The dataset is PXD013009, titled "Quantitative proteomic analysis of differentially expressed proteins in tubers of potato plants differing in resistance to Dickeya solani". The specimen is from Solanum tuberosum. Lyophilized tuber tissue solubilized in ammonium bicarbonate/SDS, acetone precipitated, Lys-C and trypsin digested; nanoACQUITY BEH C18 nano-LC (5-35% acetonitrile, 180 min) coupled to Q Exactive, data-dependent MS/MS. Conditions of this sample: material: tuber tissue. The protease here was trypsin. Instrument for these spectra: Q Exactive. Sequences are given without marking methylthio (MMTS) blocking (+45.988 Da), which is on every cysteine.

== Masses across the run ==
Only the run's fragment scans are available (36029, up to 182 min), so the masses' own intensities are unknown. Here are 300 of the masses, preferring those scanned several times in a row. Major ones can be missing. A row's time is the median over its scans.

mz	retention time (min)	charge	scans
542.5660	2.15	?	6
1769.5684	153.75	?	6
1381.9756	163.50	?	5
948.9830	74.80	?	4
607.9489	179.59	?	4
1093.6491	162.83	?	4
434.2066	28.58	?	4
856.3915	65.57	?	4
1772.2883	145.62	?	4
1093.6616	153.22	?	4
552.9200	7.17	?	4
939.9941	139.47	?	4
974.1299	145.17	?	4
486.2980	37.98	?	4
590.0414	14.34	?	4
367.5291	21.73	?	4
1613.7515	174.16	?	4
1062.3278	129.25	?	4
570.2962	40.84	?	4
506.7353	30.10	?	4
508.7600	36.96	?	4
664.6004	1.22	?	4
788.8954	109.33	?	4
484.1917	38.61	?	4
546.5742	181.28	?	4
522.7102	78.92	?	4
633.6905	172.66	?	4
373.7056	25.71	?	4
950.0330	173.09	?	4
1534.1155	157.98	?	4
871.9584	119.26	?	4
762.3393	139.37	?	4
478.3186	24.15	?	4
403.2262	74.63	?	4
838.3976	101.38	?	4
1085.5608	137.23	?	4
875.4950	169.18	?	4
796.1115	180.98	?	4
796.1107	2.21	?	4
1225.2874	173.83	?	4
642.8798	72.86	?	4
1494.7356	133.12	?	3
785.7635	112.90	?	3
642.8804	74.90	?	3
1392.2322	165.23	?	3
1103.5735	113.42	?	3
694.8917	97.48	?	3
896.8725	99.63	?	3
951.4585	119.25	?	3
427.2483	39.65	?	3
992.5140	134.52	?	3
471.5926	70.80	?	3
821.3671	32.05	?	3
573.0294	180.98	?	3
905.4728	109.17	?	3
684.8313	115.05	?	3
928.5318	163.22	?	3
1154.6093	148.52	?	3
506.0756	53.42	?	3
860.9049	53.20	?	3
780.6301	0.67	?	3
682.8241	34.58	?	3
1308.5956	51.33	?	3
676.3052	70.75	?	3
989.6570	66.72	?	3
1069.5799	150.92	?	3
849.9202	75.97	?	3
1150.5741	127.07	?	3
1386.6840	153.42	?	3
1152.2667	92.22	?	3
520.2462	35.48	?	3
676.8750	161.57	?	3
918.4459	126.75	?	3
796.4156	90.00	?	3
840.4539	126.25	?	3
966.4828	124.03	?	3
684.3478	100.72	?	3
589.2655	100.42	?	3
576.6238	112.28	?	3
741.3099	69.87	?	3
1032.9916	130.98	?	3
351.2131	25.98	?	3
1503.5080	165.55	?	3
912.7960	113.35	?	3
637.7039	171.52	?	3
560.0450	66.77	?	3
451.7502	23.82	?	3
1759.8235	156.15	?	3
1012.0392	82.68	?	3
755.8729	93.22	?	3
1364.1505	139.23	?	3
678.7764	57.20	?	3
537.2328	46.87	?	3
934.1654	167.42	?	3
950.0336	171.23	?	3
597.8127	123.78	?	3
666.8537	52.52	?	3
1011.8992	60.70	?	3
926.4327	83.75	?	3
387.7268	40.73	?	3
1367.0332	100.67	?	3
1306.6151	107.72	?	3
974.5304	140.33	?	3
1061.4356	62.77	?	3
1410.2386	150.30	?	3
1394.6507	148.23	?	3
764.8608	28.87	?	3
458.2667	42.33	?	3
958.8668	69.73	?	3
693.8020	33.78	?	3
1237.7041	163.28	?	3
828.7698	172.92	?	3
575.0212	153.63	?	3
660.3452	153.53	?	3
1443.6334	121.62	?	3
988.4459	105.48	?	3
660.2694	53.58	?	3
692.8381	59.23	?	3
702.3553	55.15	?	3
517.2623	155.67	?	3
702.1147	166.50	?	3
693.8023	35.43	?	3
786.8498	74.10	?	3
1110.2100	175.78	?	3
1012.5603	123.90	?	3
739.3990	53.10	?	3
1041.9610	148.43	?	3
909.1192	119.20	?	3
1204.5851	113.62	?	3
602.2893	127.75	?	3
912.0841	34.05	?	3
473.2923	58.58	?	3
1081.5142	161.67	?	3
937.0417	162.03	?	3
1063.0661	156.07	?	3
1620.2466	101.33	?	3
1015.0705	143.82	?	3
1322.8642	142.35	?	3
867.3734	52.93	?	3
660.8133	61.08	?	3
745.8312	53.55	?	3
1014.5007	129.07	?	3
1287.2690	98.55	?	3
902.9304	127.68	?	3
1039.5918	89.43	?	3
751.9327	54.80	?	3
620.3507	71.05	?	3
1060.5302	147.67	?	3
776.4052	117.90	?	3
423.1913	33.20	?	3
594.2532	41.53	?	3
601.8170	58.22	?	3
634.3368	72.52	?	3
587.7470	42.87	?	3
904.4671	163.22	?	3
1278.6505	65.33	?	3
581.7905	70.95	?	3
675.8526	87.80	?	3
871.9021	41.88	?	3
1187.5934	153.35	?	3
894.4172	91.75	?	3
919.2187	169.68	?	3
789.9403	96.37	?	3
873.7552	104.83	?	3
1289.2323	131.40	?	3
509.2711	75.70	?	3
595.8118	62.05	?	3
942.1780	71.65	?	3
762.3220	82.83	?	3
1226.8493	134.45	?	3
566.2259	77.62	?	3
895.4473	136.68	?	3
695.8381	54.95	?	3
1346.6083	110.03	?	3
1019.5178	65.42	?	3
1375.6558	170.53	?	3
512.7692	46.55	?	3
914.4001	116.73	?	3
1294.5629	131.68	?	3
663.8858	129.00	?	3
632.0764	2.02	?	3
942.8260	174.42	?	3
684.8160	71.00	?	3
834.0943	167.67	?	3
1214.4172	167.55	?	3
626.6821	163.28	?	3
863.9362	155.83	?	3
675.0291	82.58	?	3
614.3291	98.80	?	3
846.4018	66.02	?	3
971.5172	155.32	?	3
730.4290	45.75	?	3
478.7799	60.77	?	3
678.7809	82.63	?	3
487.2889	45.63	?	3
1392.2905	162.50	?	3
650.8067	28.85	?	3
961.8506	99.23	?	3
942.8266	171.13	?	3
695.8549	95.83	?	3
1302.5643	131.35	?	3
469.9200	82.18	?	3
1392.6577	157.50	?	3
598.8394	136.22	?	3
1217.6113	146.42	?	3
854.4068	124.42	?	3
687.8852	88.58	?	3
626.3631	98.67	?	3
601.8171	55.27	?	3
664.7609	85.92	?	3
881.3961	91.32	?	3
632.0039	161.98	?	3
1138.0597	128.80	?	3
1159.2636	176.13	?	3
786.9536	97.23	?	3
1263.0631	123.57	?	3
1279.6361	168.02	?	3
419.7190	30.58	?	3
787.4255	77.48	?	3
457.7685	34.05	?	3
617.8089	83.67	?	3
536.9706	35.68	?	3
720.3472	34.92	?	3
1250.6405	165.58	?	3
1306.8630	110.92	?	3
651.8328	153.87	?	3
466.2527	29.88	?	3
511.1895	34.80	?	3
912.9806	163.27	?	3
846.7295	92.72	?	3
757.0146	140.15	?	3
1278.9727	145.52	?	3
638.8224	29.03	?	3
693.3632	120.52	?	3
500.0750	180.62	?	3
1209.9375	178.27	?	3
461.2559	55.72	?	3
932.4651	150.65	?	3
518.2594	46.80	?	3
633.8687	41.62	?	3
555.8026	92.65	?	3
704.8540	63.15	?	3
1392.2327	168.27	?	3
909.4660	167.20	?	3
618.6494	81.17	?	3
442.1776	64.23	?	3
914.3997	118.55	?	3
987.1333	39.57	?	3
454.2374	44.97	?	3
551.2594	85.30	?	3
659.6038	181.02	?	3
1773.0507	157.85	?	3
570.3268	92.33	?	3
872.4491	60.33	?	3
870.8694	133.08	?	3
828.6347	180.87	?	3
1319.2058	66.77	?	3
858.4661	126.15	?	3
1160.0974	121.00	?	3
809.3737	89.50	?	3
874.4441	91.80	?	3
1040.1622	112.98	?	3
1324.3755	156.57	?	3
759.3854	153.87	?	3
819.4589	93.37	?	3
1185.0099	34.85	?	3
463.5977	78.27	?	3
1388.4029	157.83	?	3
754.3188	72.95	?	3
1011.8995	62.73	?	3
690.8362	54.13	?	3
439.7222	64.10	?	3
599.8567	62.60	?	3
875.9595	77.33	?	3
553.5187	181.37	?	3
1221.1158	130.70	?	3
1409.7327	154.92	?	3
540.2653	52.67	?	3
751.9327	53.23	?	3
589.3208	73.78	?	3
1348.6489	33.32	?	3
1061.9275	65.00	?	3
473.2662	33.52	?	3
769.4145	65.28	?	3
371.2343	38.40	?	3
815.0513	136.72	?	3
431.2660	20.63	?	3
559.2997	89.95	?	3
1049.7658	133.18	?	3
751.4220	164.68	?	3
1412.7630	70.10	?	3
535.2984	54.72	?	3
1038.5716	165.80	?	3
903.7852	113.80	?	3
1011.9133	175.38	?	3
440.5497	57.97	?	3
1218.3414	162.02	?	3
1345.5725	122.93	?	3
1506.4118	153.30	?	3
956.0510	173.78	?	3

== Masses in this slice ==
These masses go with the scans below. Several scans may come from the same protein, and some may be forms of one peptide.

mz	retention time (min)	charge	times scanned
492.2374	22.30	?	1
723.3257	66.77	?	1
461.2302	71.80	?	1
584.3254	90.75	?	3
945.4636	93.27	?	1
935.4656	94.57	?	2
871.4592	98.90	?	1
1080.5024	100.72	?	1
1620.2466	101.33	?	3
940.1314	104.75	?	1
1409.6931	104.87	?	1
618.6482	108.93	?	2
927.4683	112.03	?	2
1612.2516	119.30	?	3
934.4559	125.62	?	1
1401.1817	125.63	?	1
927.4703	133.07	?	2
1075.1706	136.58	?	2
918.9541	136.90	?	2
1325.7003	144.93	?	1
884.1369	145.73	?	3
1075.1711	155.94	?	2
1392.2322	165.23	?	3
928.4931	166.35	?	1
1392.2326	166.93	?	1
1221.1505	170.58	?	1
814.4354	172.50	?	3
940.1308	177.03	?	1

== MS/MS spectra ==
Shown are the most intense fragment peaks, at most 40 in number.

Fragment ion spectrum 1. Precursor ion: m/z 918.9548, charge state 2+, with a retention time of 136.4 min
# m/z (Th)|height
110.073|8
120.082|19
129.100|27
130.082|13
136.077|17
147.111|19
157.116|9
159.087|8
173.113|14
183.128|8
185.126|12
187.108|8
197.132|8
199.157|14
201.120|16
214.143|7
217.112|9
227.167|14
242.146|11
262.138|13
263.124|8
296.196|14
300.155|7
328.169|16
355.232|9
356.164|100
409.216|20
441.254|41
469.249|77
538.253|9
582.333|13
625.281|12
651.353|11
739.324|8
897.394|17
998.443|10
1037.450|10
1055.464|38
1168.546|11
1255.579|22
Identified fragments: 147.111 -> y_1; 262.138 -> y_2; 538.253 -> y_4; 625.281 -> y_5; 739.324 -> y_6; 897.394 -> y_8; 998.443 -> y_9; 1055.464 -> y_10; 1168.546 -> y_11; 1255.579 -> y_12; 356.164 -> b_3; 469.249 -> b_4; 582.333 -> b_5; 1037.450 -> y_10-H2O; 651.353 -> b_6-H2O; 328.169 -> a_3; 441.254 -> a_4; 120.082 -> imm. F
Top hit: (pyro)-QMLLLSLGTGTNSEFDK
ID confidence: secure
Source protein: Patatin-2-Kuras 3 (pat2-k3, Q42502) (or a close relative)

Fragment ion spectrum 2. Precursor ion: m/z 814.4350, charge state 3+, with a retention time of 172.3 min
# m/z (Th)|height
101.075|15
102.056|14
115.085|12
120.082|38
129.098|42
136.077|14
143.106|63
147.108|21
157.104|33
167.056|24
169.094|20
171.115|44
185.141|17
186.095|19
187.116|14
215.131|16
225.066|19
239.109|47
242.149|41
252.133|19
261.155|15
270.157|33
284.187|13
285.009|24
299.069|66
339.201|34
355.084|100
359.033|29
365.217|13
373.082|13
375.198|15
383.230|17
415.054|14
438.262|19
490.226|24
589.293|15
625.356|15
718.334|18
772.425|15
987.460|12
Identified fragments: 261.155 -> y_2; 375.198 -> y_3; 490.226 -> y_4; 589.293 -> y_5; 718.334 -> y_6; 171.115 -> b_2; 102.056 -> imm. E; 120.082 -> imm. F
Top hit: GIIPATILEFLEGQLQEVDNNK
ID confidence: probable
Source protein: Patatin-2-Kuras 3 (pat2-k3, Q42502) (or a close relative)

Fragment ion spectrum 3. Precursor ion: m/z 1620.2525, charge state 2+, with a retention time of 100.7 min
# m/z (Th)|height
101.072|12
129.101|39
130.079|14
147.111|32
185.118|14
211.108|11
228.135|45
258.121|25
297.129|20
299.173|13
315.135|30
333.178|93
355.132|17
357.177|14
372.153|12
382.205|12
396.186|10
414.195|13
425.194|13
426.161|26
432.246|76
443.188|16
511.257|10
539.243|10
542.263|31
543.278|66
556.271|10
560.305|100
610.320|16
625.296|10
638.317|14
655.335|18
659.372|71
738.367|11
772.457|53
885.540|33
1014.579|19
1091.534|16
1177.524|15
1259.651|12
Identified fragments: 147.111 -> y_1; 333.178 -> y_3; 432.246 -> y_4; 560.305 -> y_5; 659.372 -> y_6; 772.457 -> y_7; 885.540 -> y_8; 1014.579 -> y_9; 228.135 -> b_2; 357.177 -> b_3; 542.263 -> b_5; 655.335 -> b_6; 129.101 -> y_1-H2O; 543.278 -> y_5-NH3; 211.108 -> b_2-NH3; 638.317 -> b_6-NH3; 299.173 -> int NAL; 372.153 -> int QEN; 443.188 -> int QENA; 101.072 -> imm. Q
Top hit: VQENALTGTTTEM(ox)DDASEANMELLVQVGEK
ID confidence: favoured
Other candidates: VQENALTGTTTEMDDASEANM(ox)ELLVQVGEK [outside chance]
Same sequence; the site is what is uncertain.
Source protein: Patatin-2-Kuras 3 (pat2-k3, Q42502)

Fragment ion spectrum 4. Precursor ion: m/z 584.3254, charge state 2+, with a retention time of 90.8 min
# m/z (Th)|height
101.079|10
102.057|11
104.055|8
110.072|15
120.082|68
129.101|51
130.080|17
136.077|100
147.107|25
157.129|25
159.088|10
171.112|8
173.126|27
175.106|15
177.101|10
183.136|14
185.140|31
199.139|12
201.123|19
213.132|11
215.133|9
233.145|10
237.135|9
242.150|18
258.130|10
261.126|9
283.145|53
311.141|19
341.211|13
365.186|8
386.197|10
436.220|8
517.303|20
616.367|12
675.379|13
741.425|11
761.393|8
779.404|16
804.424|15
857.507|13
Identified fragments: 517.303 -> y_4; 616.367 -> y_5; 857.507 -> y_7; 311.141 -> b_2; 129.101 -> y_1-H2O; 386.197 -> y_3-H2O; 283.145 -> a_2; 120.082 -> imm. F; 136.077 -> imm. Y
Top hit: YFLQVLQEK
ID confidence: probable
Source protein: Patatin-2-Kuras 3 (pat2-k3, Q42502)

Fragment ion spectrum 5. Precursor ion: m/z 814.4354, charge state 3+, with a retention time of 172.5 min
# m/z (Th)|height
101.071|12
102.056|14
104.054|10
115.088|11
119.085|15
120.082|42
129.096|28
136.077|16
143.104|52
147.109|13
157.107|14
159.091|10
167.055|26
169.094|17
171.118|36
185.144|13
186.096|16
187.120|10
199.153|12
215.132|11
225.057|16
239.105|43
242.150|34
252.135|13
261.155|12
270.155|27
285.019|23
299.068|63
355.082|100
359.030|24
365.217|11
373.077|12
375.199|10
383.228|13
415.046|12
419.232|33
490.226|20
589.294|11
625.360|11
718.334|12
The same precursor as scan 2 and at about the same time. Shared peaks include that scan's y_2, y_3, y_4, y_5 and y_6.
Identified fragments: 261.155 -> y_2; 375.199 -> y_3; 490.226 -> y_4; 589.294 -> y_5; 718.334 -> y_6; 101.071 -> imm. Q; 102.056 -> imm. E; 120.082 -> imm. F
Top hit: GIIPATILEFLEGQLQEVDNNK
ID confidence: uncertain
Source protein: Patatin-2-Kuras 3 (pat2-k3, Q42502) (or a close relative), if the peptide is right

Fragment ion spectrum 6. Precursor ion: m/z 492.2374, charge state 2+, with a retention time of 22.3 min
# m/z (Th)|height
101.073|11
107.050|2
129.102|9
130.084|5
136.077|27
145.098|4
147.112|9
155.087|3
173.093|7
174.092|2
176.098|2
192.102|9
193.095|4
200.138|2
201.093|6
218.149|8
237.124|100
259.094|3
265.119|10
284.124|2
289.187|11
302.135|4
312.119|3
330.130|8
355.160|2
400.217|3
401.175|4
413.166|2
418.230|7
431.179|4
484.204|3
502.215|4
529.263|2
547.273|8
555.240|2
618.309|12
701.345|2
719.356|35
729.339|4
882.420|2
Identified fragments: 147.112 -> y_1; 218.149 -> y_2; 289.187 -> y_3; 418.230 -> y_4; 547.273 -> y_5; 618.309 -> y_6; 719.356 -> y_7; 882.420 -> y_8; 265.119 -> b_2; 129.102 -> y_1-H2O; 130.084 -> y_1-NH3; 200.138 -> y_2-H2O; 400.217 -> y_4-H2O; 529.263 -> y_5-H2O; 701.345 -> y_7-H2O; 237.124 -> a_2; 145.098 -> int TA-CO; 173.093 -> int TA; 259.094 -> int EE; 284.124 -> int TAE-H2O; 302.135 -> int TAE; 312.119 -> int AEE-H2O; 330.130 -> int AEE; 431.179 -> int TAEE; 136.077 -> imm. Y
Top hit: TYTAEEAAK
ID confidence: secure
Source protein: Patatin-2-Kuras 3 (pat2-k3, Q42502) (or a close relative)

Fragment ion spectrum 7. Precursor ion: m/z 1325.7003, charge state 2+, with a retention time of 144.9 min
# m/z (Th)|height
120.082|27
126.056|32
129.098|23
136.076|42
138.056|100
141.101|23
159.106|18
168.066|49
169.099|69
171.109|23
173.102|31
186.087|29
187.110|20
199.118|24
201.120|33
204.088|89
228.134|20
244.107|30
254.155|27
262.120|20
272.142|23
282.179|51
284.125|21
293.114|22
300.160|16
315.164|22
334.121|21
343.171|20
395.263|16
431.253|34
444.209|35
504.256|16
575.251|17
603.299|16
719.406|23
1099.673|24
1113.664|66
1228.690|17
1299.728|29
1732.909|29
Identified fragments: 1099.673 -> y_11; 293.114 -> b_2; 120.082 -> imm. F; 136.076 -> imm. Y
Top hit: YEFNLVDGAVATVGDPALLSLSVATK
ID confidence: uncertain
Source protein: Patatin-2-Kuras 3 (pat2-k3, Q42502), if the peptide is right

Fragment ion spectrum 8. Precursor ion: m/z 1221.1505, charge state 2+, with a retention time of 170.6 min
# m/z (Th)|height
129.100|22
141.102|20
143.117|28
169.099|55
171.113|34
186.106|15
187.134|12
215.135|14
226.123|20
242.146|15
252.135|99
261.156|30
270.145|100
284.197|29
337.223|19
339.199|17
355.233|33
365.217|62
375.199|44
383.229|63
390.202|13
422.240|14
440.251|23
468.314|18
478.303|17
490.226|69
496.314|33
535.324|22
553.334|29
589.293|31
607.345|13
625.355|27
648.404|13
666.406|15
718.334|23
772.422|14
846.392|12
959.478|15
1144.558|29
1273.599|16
The same neutral mass as scan 2, in a different charge state, but 2 min earlier. Shared peaks include scan 2's b_2, y_2, y_3, y_4, y_5 and y_6.
Identified fragments: 261.156 -> y_2; 375.199 -> y_3; 490.226 -> y_4; 589.293 -> y_5; 718.334 -> y_6; 846.392 -> y_7; 959.478 -> y_8; 1144.558 -> y_10; 1273.599 -> y_11; 171.113 -> b_2; 284.197 -> b_3; 553.334 -> b_6; 535.324 -> b_6-H2O; 648.404 -> b_7-H2O; 143.117 -> a_2; 252.135 -> int PAT-H2O; 270.145 -> int PAT; 383.229 -> int IPAT; 390.202 -> int LEF; 496.314 -> int PATIL; 625.355 -> int PATILE
Top hit: GIIPATILEFLEGQLQEVDNNK
ID confidence: secure
Source protein: Patatin-2-Kuras 3 (pat2-k3, Q42502) (or a close relative)

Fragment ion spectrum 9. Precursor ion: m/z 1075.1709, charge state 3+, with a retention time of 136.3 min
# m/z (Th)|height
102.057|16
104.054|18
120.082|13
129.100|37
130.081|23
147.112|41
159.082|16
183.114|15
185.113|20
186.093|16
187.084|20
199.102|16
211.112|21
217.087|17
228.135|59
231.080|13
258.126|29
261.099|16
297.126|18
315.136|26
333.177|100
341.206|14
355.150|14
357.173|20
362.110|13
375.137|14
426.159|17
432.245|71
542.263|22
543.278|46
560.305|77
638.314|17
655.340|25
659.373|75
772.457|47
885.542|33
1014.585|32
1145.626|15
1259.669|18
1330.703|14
Identified fragments: 147.112 -> y_1; 333.177 -> y_3; 432.245 -> y_4; 560.305 -> y_5; 659.373 -> y_6; 772.457 -> y_7; 885.542 -> y_8; 1014.585 -> y_9; 1145.626 -> y_10; 1259.669 -> y_11; 1330.703 -> y_12; 228.135 -> b_2; 542.263 -> b_5; 655.340 -> b_6; 543.278 -> y_5-NH3; 638.314 -> b_6-NH3; 375.137 -> int NME; 104.054 -> imm. M
Top hit: VQENALTGTTTEMDDASEANMELLVQVGEK
ID confidence: secure
Source protein: Patatin-2-Kuras 3 (pat2-k3, Q42502)

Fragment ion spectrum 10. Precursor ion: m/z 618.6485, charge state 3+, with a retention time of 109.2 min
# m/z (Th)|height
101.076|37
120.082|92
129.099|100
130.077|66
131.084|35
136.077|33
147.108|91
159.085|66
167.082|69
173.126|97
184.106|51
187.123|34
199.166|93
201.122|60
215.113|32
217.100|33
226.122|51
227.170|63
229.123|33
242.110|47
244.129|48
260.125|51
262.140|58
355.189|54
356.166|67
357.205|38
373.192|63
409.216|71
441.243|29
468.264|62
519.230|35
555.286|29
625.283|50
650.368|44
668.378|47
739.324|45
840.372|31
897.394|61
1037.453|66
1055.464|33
Relative to scan 1, the neutral mass is about 17.03 Da heavier. Recurring here: scan 1's y_2, y_5, y_6, y_8 and y_10. Shifted by that mass: that scan's b_3 to 373.192.
Identified fragments: 262.140 -> y_2; 625.283 -> y_5; 739.324 -> y_6; 840.372 -> y_7; 897.394 -> y_8; 1055.464 -> y_10; 373.192 -> b_3; 244.129 -> y_2-H2O; 1037.453 -> y_10-H2O; 519.230 -> y_10-H2O(2+); 356.166 -> b_3-NH3; 468.264 -> b_4-H2O; 668.378 -> b_6-H2O; 260.125 -> int TGT; 120.082 -> imm. F
Top hit: QMLLLSLGTGTNSEFDK
ID confidence: secure
Source protein: Patatin-2-Kuras 3 (pat2-k3, Q42502) (or a close relative)

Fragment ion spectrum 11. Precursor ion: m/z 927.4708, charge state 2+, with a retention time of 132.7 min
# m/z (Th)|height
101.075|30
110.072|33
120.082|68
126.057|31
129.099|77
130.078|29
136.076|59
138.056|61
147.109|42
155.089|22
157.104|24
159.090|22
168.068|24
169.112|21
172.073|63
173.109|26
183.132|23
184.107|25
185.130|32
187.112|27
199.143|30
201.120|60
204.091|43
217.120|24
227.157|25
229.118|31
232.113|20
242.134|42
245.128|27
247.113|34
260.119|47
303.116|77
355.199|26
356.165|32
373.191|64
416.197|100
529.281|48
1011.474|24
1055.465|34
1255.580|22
Compared with scan 1, the neutral mass is about 17.03 Da heavier. Shared peaks include that scan's y_10 and y_12. Shifted by that mass: scan 1's b_3 to 373.191.
Identified fragments: 1055.465 -> y_10; 1255.580 -> y_12; 373.191 -> b_3; 356.165 -> b_3-NH3; 232.113 -> a_2; 120.082 -> imm. F
Top hit: QMLLLSLGTGTNSEFDK
ID confidence: uncertain
Source protein: Patatin-2-Kuras 3 (pat2-k3, Q42502) (or a close relative), if the peptide is right

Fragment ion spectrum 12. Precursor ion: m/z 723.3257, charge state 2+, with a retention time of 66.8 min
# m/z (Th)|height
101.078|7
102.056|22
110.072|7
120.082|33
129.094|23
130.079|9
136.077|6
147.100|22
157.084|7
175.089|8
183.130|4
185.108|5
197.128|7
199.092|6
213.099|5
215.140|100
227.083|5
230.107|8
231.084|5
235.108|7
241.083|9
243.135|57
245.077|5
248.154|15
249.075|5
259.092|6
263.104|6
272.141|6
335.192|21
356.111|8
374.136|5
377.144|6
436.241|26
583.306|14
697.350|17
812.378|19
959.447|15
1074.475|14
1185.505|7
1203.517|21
Identified fragments: 335.192 -> y_3; 436.241 -> y_4; 583.306 -> y_5; 697.350 -> y_6; 812.378 -> y_7; 959.447 -> y_8; 1074.475 -> y_9; 1203.517 -> y_10; 243.135 -> b_2; 1185.505 -> y_10-H2O; 215.140 -> a_2; 235.108 -> int DF-CO; 241.083 -> int EE-H2O; 245.077 -> int ED; 259.092 -> int EE; 263.104 -> int DF; 377.144 -> int FDN; 102.056 -> imm. E; 120.082 -> imm. F
Top hit: LEEDFDNFTSTK
ID confidence: secure
Source protein: UspA domain-containing protein (KY290_016527, A0ABQ7V8R4)

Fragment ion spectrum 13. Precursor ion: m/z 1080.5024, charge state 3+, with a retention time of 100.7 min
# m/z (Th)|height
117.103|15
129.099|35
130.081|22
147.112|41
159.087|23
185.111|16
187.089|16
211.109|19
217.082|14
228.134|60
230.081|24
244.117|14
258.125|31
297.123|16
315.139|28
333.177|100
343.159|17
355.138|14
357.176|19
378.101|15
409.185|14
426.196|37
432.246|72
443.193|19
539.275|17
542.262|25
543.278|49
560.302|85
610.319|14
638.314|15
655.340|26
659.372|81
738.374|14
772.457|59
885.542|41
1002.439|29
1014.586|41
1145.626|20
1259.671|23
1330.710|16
Compared with scan 9, the neutral mass is about 15.99 Da heavier. The peaks in common include scan 9's y_5, y_6, y_7, y_8, y_9, y_10, y_11 and y_12.
Identified fragments: 147.112 -> y_1; 333.177 -> y_3; 432.246 -> y_4; 560.302 -> y_5; 659.372 -> y_6; 772.457 -> y_7; 885.542 -> y_8; 1014.586 -> y_9; 1145.626 -> y_10; 1259.671 -> y_11; 1330.710 -> y_12; 228.134 -> b_2; 357.176 -> b_3; 542.262 -> b_5; 655.340 -> b_6; 543.278 -> y_5-NH3; 211.109 -> b_2-NH3; 638.314 -> b_6-NH3; 738.374 -> b_7-H2O; 217.082 -> int SE
Top hit: VQENALTGTTTEM(ox)DDASEANMELLVQVGEK
ID confidence: secure
Source protein: Patatin-2-Kuras 3 (pat2-k3, Q42502)

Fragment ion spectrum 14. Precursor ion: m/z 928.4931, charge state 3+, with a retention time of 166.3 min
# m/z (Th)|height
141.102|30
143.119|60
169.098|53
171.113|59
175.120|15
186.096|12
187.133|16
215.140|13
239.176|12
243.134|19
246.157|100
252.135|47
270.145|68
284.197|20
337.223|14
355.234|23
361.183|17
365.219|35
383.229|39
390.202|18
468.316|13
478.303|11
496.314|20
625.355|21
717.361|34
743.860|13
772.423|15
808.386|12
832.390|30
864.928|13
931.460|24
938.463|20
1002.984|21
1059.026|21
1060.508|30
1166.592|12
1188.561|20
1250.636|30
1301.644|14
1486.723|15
Compared with scan 8, the neutral mass is about 342.17 Da heavier. Shared peaks include that scan's b_2 and b_3. Shifted by that mass: scan 8's y_3 to 717.361 (y_6 here), y_4 to 832.390 (y_7 here), y_5 to 931.460 (y_8 here), y_6 to 1060.508 (y_9 here), y_7 to 1188.561 (y_10 here).
Identified fragments: 175.120 -> y_1; 246.157 -> y_2; 361.183 -> y_3; 717.361 -> y_6; 832.390 -> y_7; 931.460 -> y_8; 1060.508 -> y_9; 1188.561 -> y_10; 1301.644 -> y_11; 1486.723 -> y_13; 743.860 -> y_13(2+); 808.386 -> y_14(2+); 864.928 -> y_15(2+); 938.463 -> y_16(2+); 1002.984 -> y_17(2+); 1166.592 -> y_20(2+); 1250.636 -> y_22(2+); 171.113 -> b_2; 284.197 -> b_3; 143.119 -> a_2; 141.102 -> int PA-CO; 169.098 -> int PA; 215.140 -> int TI; 243.134 -> int LE; 252.135 -> int PAT-H2O; 270.145 -> int PAT; 383.229 -> int IPAT; 390.202 -> int LEF; 496.314 -> int PATIL; 625.355 -> int PATILE
Top hit: GIIPATILEFLEGQLQEVDNNKDAR
ID confidence: secure
Source protein: Patatin-2-Kuras 3 (pat2-k3, Q42502) (or a close relative)

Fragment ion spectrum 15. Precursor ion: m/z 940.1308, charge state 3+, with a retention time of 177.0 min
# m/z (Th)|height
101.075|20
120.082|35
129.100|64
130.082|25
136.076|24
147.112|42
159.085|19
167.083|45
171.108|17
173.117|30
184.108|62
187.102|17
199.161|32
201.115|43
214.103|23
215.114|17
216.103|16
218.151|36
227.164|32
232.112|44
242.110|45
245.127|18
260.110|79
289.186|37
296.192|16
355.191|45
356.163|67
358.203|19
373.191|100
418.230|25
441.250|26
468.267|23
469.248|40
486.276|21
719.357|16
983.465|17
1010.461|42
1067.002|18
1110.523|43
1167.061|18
Compared with scan 6, the neutral mass is about 1834.91 Da heavier. Shared peaks include that scan's y_1, y_2, y_3, y_4 and y_7.
Identified fragments: 147.112 -> y_1; 218.151 -> y_2; 289.186 -> y_3; 418.230 -> y_4; 719.357 -> y_7; 983.465 -> y_9; 1010.461 -> y_19(2+); 1067.002 -> y_20(2+); 1110.523 -> y_21(2+); 1167.061 -> y_22(2+); 260.110 -> b_2; 373.191 -> b_3; 486.276 -> b_4; 356.163 -> b_3-NH3; 468.267 -> b_4-H2O; 469.248 -> b_4-NH3; 232.112 -> a_2; 120.082 -> imm. F; 136.076 -> imm. Y
Top hit: QMLLLSLGTGTNSEFDKTYTAEEAAK
ID confidence: probable
Source protein: Patatin-2-Kuras 3 (pat2-k3, Q42502) (or a close relative)

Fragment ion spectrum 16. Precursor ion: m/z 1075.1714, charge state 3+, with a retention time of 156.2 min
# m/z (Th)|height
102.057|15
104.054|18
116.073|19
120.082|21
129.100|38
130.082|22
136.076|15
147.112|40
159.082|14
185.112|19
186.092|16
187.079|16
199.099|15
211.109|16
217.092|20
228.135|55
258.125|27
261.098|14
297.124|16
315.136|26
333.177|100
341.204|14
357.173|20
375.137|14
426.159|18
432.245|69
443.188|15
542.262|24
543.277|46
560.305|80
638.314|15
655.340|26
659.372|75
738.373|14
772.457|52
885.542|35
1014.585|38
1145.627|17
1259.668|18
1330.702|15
The same precursor as scan 9, but 20 min later. The peaks in common include that scan's y_5, y_6, y_7, y_8, y_9, y_10, y_11 and y_12.
Identified fragments: 147.112 -> y_1; 333.177 -> y_3; 432.245 -> y_4; 560.305 -> y_5; 659.372 -> y_6; 772.457 -> y_7; 885.542 -> y_8; 1014.585 -> y_9; 1145.627 -> y_10; 1259.668 -> y_11; 1330.702 -> y_12; 228.135 -> b_2; 542.262 -> b_5; 655.340 -> b_6; 543.277 -> y_5-NH3; 211.109 -> b_2-NH3; 638.314 -> b_6-NH3; 738.373 -> b_7-H2O; 443.188 -> int QENA; 104.054 -> imm. M
Top hit: VQENALTGTTTEMDDASEANMELLVQVGEK
ID confidence: secure
Source protein: Patatin-2-Kuras 3 (pat2-k3, Q42502)

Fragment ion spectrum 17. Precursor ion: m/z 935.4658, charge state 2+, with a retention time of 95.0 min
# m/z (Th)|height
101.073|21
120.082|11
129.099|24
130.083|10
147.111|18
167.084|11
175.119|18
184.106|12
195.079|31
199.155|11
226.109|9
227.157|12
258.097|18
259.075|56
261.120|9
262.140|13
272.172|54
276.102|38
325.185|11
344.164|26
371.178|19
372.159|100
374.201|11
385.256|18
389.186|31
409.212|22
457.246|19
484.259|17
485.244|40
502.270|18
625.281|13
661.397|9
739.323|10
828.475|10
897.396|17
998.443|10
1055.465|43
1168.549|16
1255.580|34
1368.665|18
Compared with scan 10, this peptide measures about 15.99 Da heavier. Shared peaks include scan 10's y_2, y_5, y_6, y_8 and y_10. Moved by the same mass: that scan's b_3 to 389.186.
Identified fragments: 147.111 -> y_1; 262.140 -> y_2; 409.212 -> y_3; 625.281 -> y_5; 739.323 -> y_6; 897.396 -> y_8; 998.443 -> y_9; 1055.465 -> y_10; 1168.549 -> y_11; 1255.580 -> y_12; 1368.665 -> y_13; 276.102 -> b_2; 389.186 -> b_3; 502.270 -> b_4; 259.075 -> b_2-NH3; 325.185 -> b_3-CH4SO; 371.178 -> b_3-H2O; 372.159 -> b_3-NH3; 484.259 -> b_4-H2O; 485.244 -> b_4-NH3; 101.073 -> a_1; 120.082 -> imm. F
Top hit: QM(ox)LLLSLGTGTNSEFDK
ID confidence: secure
Source protein: Patatin-2-Kuras 3 (pat2-k3, Q42502) (or a close relative)

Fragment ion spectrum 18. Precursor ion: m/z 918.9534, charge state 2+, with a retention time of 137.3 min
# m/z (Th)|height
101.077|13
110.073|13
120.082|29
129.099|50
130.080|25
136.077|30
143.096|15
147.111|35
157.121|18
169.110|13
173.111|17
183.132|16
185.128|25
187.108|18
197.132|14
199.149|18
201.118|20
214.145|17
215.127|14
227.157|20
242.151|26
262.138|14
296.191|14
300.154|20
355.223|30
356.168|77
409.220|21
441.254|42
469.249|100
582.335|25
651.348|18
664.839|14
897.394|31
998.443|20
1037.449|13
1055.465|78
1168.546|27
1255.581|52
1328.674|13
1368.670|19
The same precursor as scan 1. Recurring here: that scan's b_5, y_1, y_2, y_8, y_9, y_10, y_11 and y_12.
Identified fragments: 147.111 -> y_1; 262.138 -> y_2; 897.394 -> y_8; 998.443 -> y_9; 1055.465 -> y_10; 1168.546 -> y_11; 1255.581 -> y_12; 1368.670 -> y_13; 356.168 -> b_3; 469.249 -> b_4; 582.335 -> b_5; 1037.449 -> y_10-H2O; 651.348 -> b_6-H2O; 441.254 -> a_4; 120.082 -> imm. F
Top hit: (pyro)-QMLLLSLGTGTNSEFDK
ID confidence: secure
Source protein: Patatin-2-Kuras 3 (pat2-k3, Q42502) (or a close relative)

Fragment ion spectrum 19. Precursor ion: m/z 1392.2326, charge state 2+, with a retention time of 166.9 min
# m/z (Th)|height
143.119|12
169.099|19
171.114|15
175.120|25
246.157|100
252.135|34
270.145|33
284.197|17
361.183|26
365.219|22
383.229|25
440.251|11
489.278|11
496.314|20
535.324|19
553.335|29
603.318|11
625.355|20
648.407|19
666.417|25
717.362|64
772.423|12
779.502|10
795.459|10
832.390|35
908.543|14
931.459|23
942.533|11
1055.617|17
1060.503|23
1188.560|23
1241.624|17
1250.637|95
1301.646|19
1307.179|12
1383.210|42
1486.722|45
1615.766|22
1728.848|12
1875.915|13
Same neutral mass as scan 14, at another charge. Shared peaks include that scan's y_6, y_7, y_8, y_9, y_10, y_11, y_13 and y_22(2+).
Identified fragments: 175.120 -> y_1; 246.157 -> y_2; 361.183 -> y_3; 489.278 -> y_4; 603.318 -> y_5; 717.362 -> y_6; 832.390 -> y_7; 931.459 -> y_8; 1060.503 -> y_9; 1188.560 -> y_10; 1301.646 -> y_11; 1486.722 -> y_13; 1615.766 -> y_14; 1728.848 -> y_15; 1875.915 -> y_16; 1250.637 -> y_22(2+); 1307.179 -> y_23(2+); 171.114 -> b_2; 284.197 -> b_3; 553.335 -> b_6; 666.417 -> b_7; 779.502 -> b_8; 908.543 -> b_9; 1055.617 -> b_10; 1241.624 -> y_22-H2O(2+); 535.324 -> b_6-H2O; 648.407 -> b_7-H2O; 143.119 -> a_2; 252.135 -> int PAT-H2O; 270.145 -> int PAT; 383.229 -> int IPAT; 496.314 -> int PATIL; 625.355 -> int PATILE
Top hit: GIIPATILEFLEGQLQEVDNNKDAR
ID confidence: secure
Source protein: Patatin-2-Kuras 3 (pat2-k3, Q42502) (or a close relative)

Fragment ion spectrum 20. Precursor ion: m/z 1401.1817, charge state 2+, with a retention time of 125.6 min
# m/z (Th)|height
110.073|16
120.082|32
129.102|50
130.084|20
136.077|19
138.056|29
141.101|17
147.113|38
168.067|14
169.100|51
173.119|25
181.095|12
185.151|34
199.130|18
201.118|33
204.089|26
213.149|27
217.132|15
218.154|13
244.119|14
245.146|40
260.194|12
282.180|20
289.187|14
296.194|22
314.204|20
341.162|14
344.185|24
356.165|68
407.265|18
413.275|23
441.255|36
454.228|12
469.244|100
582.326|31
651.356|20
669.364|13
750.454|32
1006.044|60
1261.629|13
Against scan 15, this peptide measures about 17.02 Da lighter. The peaks in common include scan 15's y_1, y_2 and y_3. Moved by the same mass: that scan's b_3 to 356.165, b_4 to 469.244.
Identified fragments: 147.113 -> y_1; 218.154 -> y_2; 289.187 -> y_3; 356.165 -> b_3; 469.244 -> b_4; 582.326 -> b_5; 669.364 -> b_6; 129.102 -> y_1-H2O; 130.084 -> y_1-NH3; 651.356 -> b_6-H2O; 441.255 -> a_4; 120.082 -> imm. F; 136.077 -> imm. Y
Top hit: (pyro)-QMLLLSLGTGTNSEFDKTYTAEEAAK
ID confidence: probable
Source protein: Patatin-2-Kuras 3 (pat2-k3, Q42502) (or a close relative)

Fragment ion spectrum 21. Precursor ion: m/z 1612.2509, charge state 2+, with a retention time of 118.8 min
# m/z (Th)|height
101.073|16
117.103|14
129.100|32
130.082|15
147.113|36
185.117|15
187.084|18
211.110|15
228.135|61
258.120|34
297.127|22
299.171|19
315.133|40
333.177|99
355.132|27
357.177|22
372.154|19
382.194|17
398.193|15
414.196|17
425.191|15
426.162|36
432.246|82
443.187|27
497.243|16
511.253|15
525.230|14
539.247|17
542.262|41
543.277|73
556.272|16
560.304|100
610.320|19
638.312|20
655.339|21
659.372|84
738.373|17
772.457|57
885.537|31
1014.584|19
Same neutral mass as scan 9, in a different charge state, but 18 min earlier. The peaks in common include that scan's y_1, y_3, y_4, y_5, y_6, y_7, y_8 and y_9.
Identified fragments: 147.113 -> y_1; 333.177 -> y_3; 432.246 -> y_4; 560.304 -> y_5; 659.372 -> y_6; 772.457 -> y_7; 885.537 -> y_8; 1014.584 -> y_9; 228.135 -> b_2; 357.177 -> b_3; 542.262 -> b_5; 655.339 -> b_6; 543.277 -> y_5-NH3; 211.110 -> b_2-NH3; 525.230 -> b_5-NH3; 638.312 -> b_6-NH3; 738.373 -> b_7-H2O; 299.171 -> int NAL; 372.154 -> int QEN; 414.196 -> int QVGE; 443.187 -> int QENA
Top hit: VQENALTGTTTEMDDASEANMELLVQVGEK
ID confidence: probable
Source protein: Patatin-2-Kuras 3 (pat2-k3, Q42502)

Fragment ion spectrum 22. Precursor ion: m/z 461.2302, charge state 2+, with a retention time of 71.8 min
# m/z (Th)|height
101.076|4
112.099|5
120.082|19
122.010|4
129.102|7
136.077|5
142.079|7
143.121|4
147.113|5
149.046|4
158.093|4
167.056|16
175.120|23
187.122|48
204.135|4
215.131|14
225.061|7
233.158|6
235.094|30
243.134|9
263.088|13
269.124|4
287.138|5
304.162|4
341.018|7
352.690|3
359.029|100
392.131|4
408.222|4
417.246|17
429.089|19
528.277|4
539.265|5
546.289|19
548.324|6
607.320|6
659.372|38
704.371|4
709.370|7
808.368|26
Identified fragments: 175.120 -> y_1; 304.162 -> y_2; 417.246 -> y_3; 546.289 -> y_4; 659.372 -> y_5; 808.368 -> y_6; 263.088 -> b_2; 158.093 -> y_1-NH3; 287.138 -> y_2-NH3; 528.277 -> y_4-H2O; 235.094 -> a_2; 392.131 -> int CLE
Top hit: LCLEIER
ID confidence: secure
Source protein: UspA domain-containing protein (KY290_016527, A0ABQ7V8R4)

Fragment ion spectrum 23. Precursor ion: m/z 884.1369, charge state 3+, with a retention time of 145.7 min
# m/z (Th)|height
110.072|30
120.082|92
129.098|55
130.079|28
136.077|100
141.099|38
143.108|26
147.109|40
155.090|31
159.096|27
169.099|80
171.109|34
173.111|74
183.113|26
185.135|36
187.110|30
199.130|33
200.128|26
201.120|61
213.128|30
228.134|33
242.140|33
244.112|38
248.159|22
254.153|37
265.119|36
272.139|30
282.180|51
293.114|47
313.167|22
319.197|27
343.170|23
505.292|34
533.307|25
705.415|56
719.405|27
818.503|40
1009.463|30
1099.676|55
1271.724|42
Identified fragments: 248.159 -> y_2; 319.197 -> y_3; 505.292 -> y_5; 705.415 -> y_7; 818.503 -> y_8; 1099.676 -> y_11; 1271.724 -> y_13; 293.114 -> b_2; 1009.463 -> b_9; 201.120 -> y_4-NH3(2+); 265.119 -> a_2; 228.134 -> int GAV; 282.180 -> int PAL; 120.082 -> imm. F; 136.077 -> imm. Y
Top hit: YEFNLVDGAVATVGDPALLSLSVATK
ID confidence: probable
Source protein: Patatin-2-Kuras 3 (pat2-k3, Q42502)

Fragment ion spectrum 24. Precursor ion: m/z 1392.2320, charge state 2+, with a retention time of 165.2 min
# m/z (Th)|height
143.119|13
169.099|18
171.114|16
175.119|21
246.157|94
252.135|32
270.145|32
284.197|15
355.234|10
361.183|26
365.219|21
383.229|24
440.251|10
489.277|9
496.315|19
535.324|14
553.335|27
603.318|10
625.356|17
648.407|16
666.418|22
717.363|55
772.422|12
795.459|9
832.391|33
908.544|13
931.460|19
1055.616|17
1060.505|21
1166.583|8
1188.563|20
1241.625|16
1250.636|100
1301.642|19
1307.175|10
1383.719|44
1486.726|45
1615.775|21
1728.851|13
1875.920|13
The same precursor as scan 19, but 2 min earlier. Shared peaks include scan 19's y_10, y_11, y_13, y_14, y_15, y_16, y_22(2+) and y_23(2+).
Identified fragments: 175.119 -> y_1; 246.157 -> y_2; 361.183 -> y_3; 489.277 -> y_4; 603.318 -> y_5; 717.363 -> y_6; 832.391 -> y_7; 931.460 -> y_8; 1060.505 -> y_9; 1188.563 -> y_10; 1301.642 -> y_11; 1486.726 -> y_13; 1615.775 -> y_14; 1728.851 -> y_15; 1875.920 -> y_16; 1166.583 -> y_20(2+); 1250.636 -> y_22(2+); 1307.175 -> y_23(2+); 171.114 -> b_2; 284.197 -> b_3; 553.335 -> b_6; 666.418 -> b_7; 908.544 -> b_9; 1055.616 -> b_10; 1241.625 -> y_22-H2O(2+); 535.324 -> b_6-H2O; 648.407 -> b_7-H2O; 143.119 -> a_2; 1383.719 -> precursor-NH3(2+); 252.135 -> int PAT-H2O; 270.145 -> int PAT; 383.229 -> int IPAT; 496.315 -> int PATIL; 625.356 -> int PATILE
Top hit: GIIPATILEFLEGQLQEVDNNKDAR
ID confidence: secure
Source protein: Patatin-2-Kuras 3 (pat2-k3, Q42502) (or a close relative)

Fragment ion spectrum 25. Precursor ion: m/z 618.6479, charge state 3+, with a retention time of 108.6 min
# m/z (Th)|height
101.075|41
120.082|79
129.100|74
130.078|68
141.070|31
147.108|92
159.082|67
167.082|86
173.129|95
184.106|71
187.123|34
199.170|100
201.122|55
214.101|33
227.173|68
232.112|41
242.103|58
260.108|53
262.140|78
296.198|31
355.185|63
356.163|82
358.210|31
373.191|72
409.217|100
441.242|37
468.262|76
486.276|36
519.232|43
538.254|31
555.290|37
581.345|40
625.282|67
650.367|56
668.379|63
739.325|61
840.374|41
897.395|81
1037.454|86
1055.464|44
The same precursor as scan 10. The peaks in common include that scan's b_3, y_2, y_5, y_6, y_7, y_8 and y_10.
Identified fragments: 262.140 -> y_2; 538.254 -> y_4; 625.282 -> y_5; 739.325 -> y_6; 840.374 -> y_7; 897.395 -> y_8; 1055.464 -> y_10; 260.108 -> b_2; 373.191 -> b_3; 486.276 -> b_4; 1037.454 -> y_10-H2O; 519.232 -> y_10-H2O(2+); 356.163 -> b_3-NH3; 468.262 -> b_4-H2O; 581.345 -> b_5-H2O; 668.379 -> b_6-H2O; 232.112 -> a_2; 173.129 -> int LS-CO; 201.122 -> int LS; 120.082 -> imm. F
Top hit: QMLLLSLGTGTNSEFDK
ID confidence: secure
Source protein: Patatin-2-Kuras 3 (pat2-k3, Q42502) (or a close relative)

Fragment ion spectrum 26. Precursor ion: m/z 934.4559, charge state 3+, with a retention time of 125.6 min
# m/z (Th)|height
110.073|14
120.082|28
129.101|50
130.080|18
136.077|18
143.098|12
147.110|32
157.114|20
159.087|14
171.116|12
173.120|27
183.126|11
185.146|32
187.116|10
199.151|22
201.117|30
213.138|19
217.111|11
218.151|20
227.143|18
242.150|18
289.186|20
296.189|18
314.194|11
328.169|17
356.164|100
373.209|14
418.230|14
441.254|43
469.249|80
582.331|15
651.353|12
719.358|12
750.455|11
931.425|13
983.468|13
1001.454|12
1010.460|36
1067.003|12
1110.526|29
The same neutral mass as scan 20, at another charge and at about the same time. Shared peaks include that scan's b_3, b_4, b_5, y_1, y_2 and y_3.
Identified fragments: 147.110 -> y_1; 218.151 -> y_2; 289.186 -> y_3; 418.230 -> y_4; 719.358 -> y_7; 983.468 -> y_9; 931.425 -> y_17(2+); 1010.460 -> y_19(2+); 1067.003 -> y_20(2+); 1110.526 -> y_21(2+); 356.164 -> b_3; 469.249 -> b_4; 582.331 -> b_5; 129.101 -> y_1-H2O; 1001.454 -> y_19-H2O(2+); 651.353 -> b_6-H2O; 328.169 -> a_3; 441.254 -> a_4; 120.082 -> imm. F; 136.077 -> imm. Y
Top hit: (pyro)-QMLLLSLGTGTNSEFDKTYTAEEAAK
ID confidence: probable
Source protein: Patatin-2-Kuras 3 (pat2-k3, Q42502) (or a close relative)

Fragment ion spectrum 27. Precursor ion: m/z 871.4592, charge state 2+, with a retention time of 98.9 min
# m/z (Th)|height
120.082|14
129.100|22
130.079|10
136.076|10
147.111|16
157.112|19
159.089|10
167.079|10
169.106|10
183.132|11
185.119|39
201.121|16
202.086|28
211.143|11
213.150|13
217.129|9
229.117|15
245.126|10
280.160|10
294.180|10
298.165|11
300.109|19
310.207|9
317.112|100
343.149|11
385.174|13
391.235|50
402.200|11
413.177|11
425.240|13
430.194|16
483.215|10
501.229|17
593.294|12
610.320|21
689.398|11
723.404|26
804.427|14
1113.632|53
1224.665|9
Identified fragments: 147.111 -> y_1; 294.180 -> y_2; 391.235 -> y_3; 689.398 -> y_6; 804.427 -> y_7; 1113.632 -> y_10; 202.086 -> b_2; 317.112 -> b_3; 430.194 -> b_4; 501.229 -> b_5; 1224.665 -> y_11-NH3; 483.215 -> b_5-H2O; 402.200 -> a_4; 211.143 -> int PL; 229.117 -> int DL; 425.240 -> int PLVD; 610.320 -> int PLVDAN; 120.082 -> imm. F
Top hit: SNDLAQPLVDANIPFK
ID confidence: secure
Source protein: UspA domain-containing protein (KY290_016527, A0ABQ7V8R4)

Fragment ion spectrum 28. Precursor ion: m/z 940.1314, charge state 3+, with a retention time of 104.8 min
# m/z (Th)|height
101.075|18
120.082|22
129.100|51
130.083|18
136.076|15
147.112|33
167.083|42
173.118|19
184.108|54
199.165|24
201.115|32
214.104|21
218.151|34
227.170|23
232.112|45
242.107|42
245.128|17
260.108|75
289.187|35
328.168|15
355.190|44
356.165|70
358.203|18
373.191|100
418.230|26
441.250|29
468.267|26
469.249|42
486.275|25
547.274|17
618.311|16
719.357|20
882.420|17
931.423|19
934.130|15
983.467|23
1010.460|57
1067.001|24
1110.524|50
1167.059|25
Same precursor as scan 15, but 72 min earlier. Shared peaks include scan 15's y_3, y_4, y_7, y_9, y_19(2+), y_20(2+), y_21(2+) and y_22(2+).
Identified fragments: 147.112 -> y_1; 218.151 -> y_2; 289.187 -> y_3; 418.230 -> y_4; 547.274 -> y_5; 618.311 -> y_6; 719.357 -> y_7; 882.420 -> y_8; 983.467 -> y_9; 931.423 -> y_17(2+); 1010.460 -> y_19(2+); 1067.001 -> y_20(2+); 1110.524 -> y_21(2+); 1167.059 -> y_22(2+); 260.108 -> b_2; 373.191 -> b_3; 486.275 -> b_4; 356.165 -> b_3-NH3; 468.267 -> b_4-H2O; 469.249 -> b_4-NH3; 232.112 -> a_2; 934.130 -> precursor-H2O(3+); 120.082 -> imm. F; 136.076 -> imm. Y
Top hit: QMLLLSLGTGTNSEFDKTYTAEEAAK
ID confidence: secure
Source protein: Patatin-2-Kuras 3 (pat2-k3, Q42502) (or a close relative)

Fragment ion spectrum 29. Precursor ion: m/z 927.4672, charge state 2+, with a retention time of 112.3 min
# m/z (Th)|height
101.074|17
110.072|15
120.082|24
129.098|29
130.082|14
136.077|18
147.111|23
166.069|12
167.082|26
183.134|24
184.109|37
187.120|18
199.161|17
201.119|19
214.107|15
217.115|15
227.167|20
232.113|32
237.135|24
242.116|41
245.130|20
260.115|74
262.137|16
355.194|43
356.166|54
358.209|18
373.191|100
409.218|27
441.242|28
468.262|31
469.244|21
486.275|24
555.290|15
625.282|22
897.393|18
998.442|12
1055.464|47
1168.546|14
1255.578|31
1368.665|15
The same neutral mass as scan 25, at another charge, but 4 min later. The peaks in common include scan 25's b_3, b_4, y_2, y_5, y_8 and y_10.
Identified fragments: 147.111 -> y_1; 262.137 -> y_2; 625.282 -> y_5; 897.393 -> y_8; 998.442 -> y_9; 1055.464 -> y_10; 1168.546 -> y_11; 1255.578 -> y_12; 1368.665 -> y_13; 373.191 -> b_3; 486.275 -> b_4; 356.166 -> b_3-NH3; 468.262 -> b_4-H2O; 469.244 -> b_4-NH3; 232.113 -> a_2; 245.130 -> int ML; 120.082 -> imm. F
Top hit: QMLLLSLGTGTNSEFDK
ID confidence: secure
Source protein: Patatin-2-Kuras 3 (pat2-k3, Q42502) (or a close relative)

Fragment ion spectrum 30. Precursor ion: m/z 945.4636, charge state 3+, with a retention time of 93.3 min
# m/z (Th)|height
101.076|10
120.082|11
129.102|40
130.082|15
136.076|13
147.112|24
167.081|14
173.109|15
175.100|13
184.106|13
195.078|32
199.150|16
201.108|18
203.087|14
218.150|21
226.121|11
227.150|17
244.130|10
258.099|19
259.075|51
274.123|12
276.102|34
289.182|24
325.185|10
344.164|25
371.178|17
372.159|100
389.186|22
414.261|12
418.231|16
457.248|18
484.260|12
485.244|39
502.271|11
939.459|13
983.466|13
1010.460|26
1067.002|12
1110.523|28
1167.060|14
Against scan 28, this peptide measures about 16.00 Da heavier. Recurring here: that scan's y_1, y_2, y_4, y_9, y_19(2+), y_20(2+), y_21(2+) and y_22(2+). Moved by the same mass: scan 28's b_2 to 276.102, b_3 to 389.186, b_4 to 502.271.
Identified fragments: 147.112 -> y_1; 218.150 -> y_2; 418.231 -> y_4; 983.466 -> y_9; 1010.460 -> y_19(2+); 1067.002 -> y_20(2+); 1110.523 -> y_21(2+); 1167.060 -> y_22(2+); 276.102 -> b_2; 389.186 -> b_3; 502.271 -> b_4; 129.102 -> y_1-H2O; 201.108 -> y_4-NH3(2+); 259.075 -> b_2-NH3; 325.185 -> b_3-CH4SO; 371.178 -> b_3-H2O; 372.159 -> b_3-NH3; 484.260 -> b_4-H2O; 485.244 -> b_4-NH3; 939.459 -> precursor-H2O(3+); 244.130 -> int DK; 120.082 -> imm. F; 136.076 -> imm. Y
Top hit: QM(ox)LLLSLGTGTNSEFDKTYTAEEAAK
ID confidence: probable
Source protein: Patatin-2-Kuras 3 (pat2-k3, Q42502) (or a close relative)

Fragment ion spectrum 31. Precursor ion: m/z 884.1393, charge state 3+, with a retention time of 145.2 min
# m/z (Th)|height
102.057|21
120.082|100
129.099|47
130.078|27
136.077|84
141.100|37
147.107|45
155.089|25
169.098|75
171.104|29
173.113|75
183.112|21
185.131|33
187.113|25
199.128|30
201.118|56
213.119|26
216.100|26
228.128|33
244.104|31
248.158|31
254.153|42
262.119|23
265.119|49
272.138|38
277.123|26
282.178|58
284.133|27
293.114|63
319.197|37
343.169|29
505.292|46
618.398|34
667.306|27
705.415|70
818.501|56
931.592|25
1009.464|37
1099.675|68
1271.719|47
Same precursor as scan 23. Recurring here: scan 23's b_9, y_2, y_3, y_5, y_7, y_8, y_11 and y_13.
Identified fragments: 248.158 -> y_2; 319.197 -> y_3; 505.292 -> y_5; 705.415 -> y_7; 818.501 -> y_8; 931.592 -> y_9; 1099.675 -> y_11; 1271.719 -> y_13; 293.114 -> b_2; 667.306 -> b_5; 1009.464 -> b_9; 265.119 -> a_2; 169.098 -> int PA; 185.131 -> int AL; 262.119 -> int FN; 120.082 -> imm. F; 136.077 -> imm. Y
Top hit: YEFNLVDGAVATVGDPALLSLSVATK
ID confidence: probable
Source protein: Patatin-2-Kuras 3 (pat2-k3, Q42502)

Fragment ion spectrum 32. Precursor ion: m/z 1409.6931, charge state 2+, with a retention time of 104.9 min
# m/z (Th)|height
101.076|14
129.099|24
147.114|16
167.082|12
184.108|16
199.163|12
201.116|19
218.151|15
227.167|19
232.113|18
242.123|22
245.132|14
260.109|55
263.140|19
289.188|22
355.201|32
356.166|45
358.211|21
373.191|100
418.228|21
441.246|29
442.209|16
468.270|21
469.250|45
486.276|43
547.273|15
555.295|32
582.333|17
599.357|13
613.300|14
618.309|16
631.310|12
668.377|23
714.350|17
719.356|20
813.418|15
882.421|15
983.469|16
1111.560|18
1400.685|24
Same neutral mass as scan 28, at another charge and at about the same time. Shared peaks include scan 28's y_2, y_3, y_4, y_5, y_6, y_7, y_8 and y_9.
Identified fragments: 147.114 -> y_1; 218.151 -> y_2; 289.188 -> y_3; 418.228 -> y_4; 547.273 -> y_5; 618.309 -> y_6; 719.356 -> y_7; 882.421 -> y_8; 983.469 -> y_9; 1111.560 -> y_10; 260.109 -> b_2; 373.191 -> b_3; 486.276 -> b_4; 599.357 -> b_5; 356.166 -> b_3-NH3; 468.270 -> b_4-H2O; 469.250 -> b_4-NH3; 582.333 -> b_5-NH3; 668.377 -> b_6-H2O; 232.113 -> a_2; 1400.685 -> precursor-H2O(2+); 245.132 -> int ML
Top hit: QMLLLSLGTGTNSEFDKTYTAEEAAK
ID confidence: secure
Source protein: Patatin-2-Kuras 3 (pat2-k3, Q42502) (or a close relative)

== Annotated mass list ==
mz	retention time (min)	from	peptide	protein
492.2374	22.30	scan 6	TYTAEEAAK	pat2-k3 (or a close relative)
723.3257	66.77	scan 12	LEEDFDNFTSTK	UspA domain-containing protein (A0ABQ7V8R4)
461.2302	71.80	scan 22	LCLEIER	UspA domain-containing protein (A0ABQ7V8R4)
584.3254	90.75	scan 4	YFLQVLQEK	pat2-k3
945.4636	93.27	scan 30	QM(ox)LLLSLGTGTNSEFDKTYTAEEAAK	pat2-k3 (or a close relative)
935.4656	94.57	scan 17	QM(ox)LLLSLGTGTNSEFDK	pat2-k3 (or a close relative)
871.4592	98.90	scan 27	SNDLAQPLVDANIPFK	UspA domain-containing protein (A0ABQ7V8R4)
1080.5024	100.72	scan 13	VQENALTGTTTEM(ox)DDASEANMELLVQVGEK	pat2-k3
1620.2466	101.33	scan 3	VQENALTGTTTEM(ox)DDASEANMELLVQVGEK (site uncertain)	pat2-k3
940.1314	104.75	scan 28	QMLLLSLGTGTNSEFDKTYTAEEAAK	pat2-k3 (or a close relative)
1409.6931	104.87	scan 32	QMLLLSLGTGTNSEFDKTYTAEEAAK	pat2-k3 (or a close relative)
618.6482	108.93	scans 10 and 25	QMLLLSLGTGTNSEFDK	pat2-k3 (or a close relative)
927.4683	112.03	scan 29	QMLLLSLGTGTNSEFDK	pat2-k3 (or a close relative)
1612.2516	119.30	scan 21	VQENALTGTTTEMDDASEANMELLVQVGEK	pat2-k3
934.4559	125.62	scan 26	(pyro)-QMLLLSLGTGTNSEFDKTYTAEEAAK	pat2-k3 (or a close relative)
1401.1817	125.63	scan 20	(pyro)-QMLLLSLGTGTNSEFDKTYTAEEAAK	pat2-k3 (or a close relative)
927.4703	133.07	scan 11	QMLLLSLGTGTNSEFDK (uncertain)	pat2-k3 (or a close relative), if the peptide is right
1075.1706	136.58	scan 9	VQENALTGTTTEMDDASEANMELLVQVGEK	pat2-k3
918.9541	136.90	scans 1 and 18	(pyro)-QMLLLSLGTGTNSEFDK	pat2-k3 (or a close relative)
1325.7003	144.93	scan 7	YEFNLVDGAVATVGDPALLSLSVATK (uncertain)	pat2-k3, if the peptide is right
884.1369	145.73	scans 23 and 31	YEFNLVDGAVATVGDPALLSLSVATK	pat2-k3
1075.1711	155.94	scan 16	VQENALTGTTTEMDDASEANMELLVQVGEK	pat2-k3
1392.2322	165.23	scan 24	GIIPATILEFLEGQLQEVDNNKDAR	pat2-k3 (or a close relative)
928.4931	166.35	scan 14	GIIPATILEFLEGQLQEVDNNKDAR	pat2-k3 (or a close relative)
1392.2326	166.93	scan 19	GIIPATILEFLEGQLQEVDNNKDAR	pat2-k3 (or a close relative)
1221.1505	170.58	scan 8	GIIPATILEFLEGQLQEVDNNK	pat2-k3 (or a close relative)
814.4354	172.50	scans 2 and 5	GIIPATILEFLEGQLQEVDNNK	pat2-k3 (or a close relative)
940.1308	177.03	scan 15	QMLLLSLGTGTNSEFDKTYTAEEAAK	pat2-k3 (or a close relative)

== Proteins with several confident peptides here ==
- Scans 1, 2, 3, 4, 6, 8, 9, 10, 13, 14, 15, 16, 17, 18, 19, 20, 21, 23, 24, 25, 26, 28, 29, 30, 31 and 32: 8 peptides of Patatin-2-Kuras 3 (pat2-k3, Q42502). These scans cover residues 41-65, 129-137, 209-234, 252-277 and 319-348 of its 386 residues. 5 of the peptides could also come from a close relative. Scans 5, 7 and 11 may belong here too.
- Scans 12, 22 and 27: 3 peptides of UspA domain-containing protein (KY290_016527, A0ABQ7V8R4). These scans cover residues 102-129 and 142-148 of its 278 residues.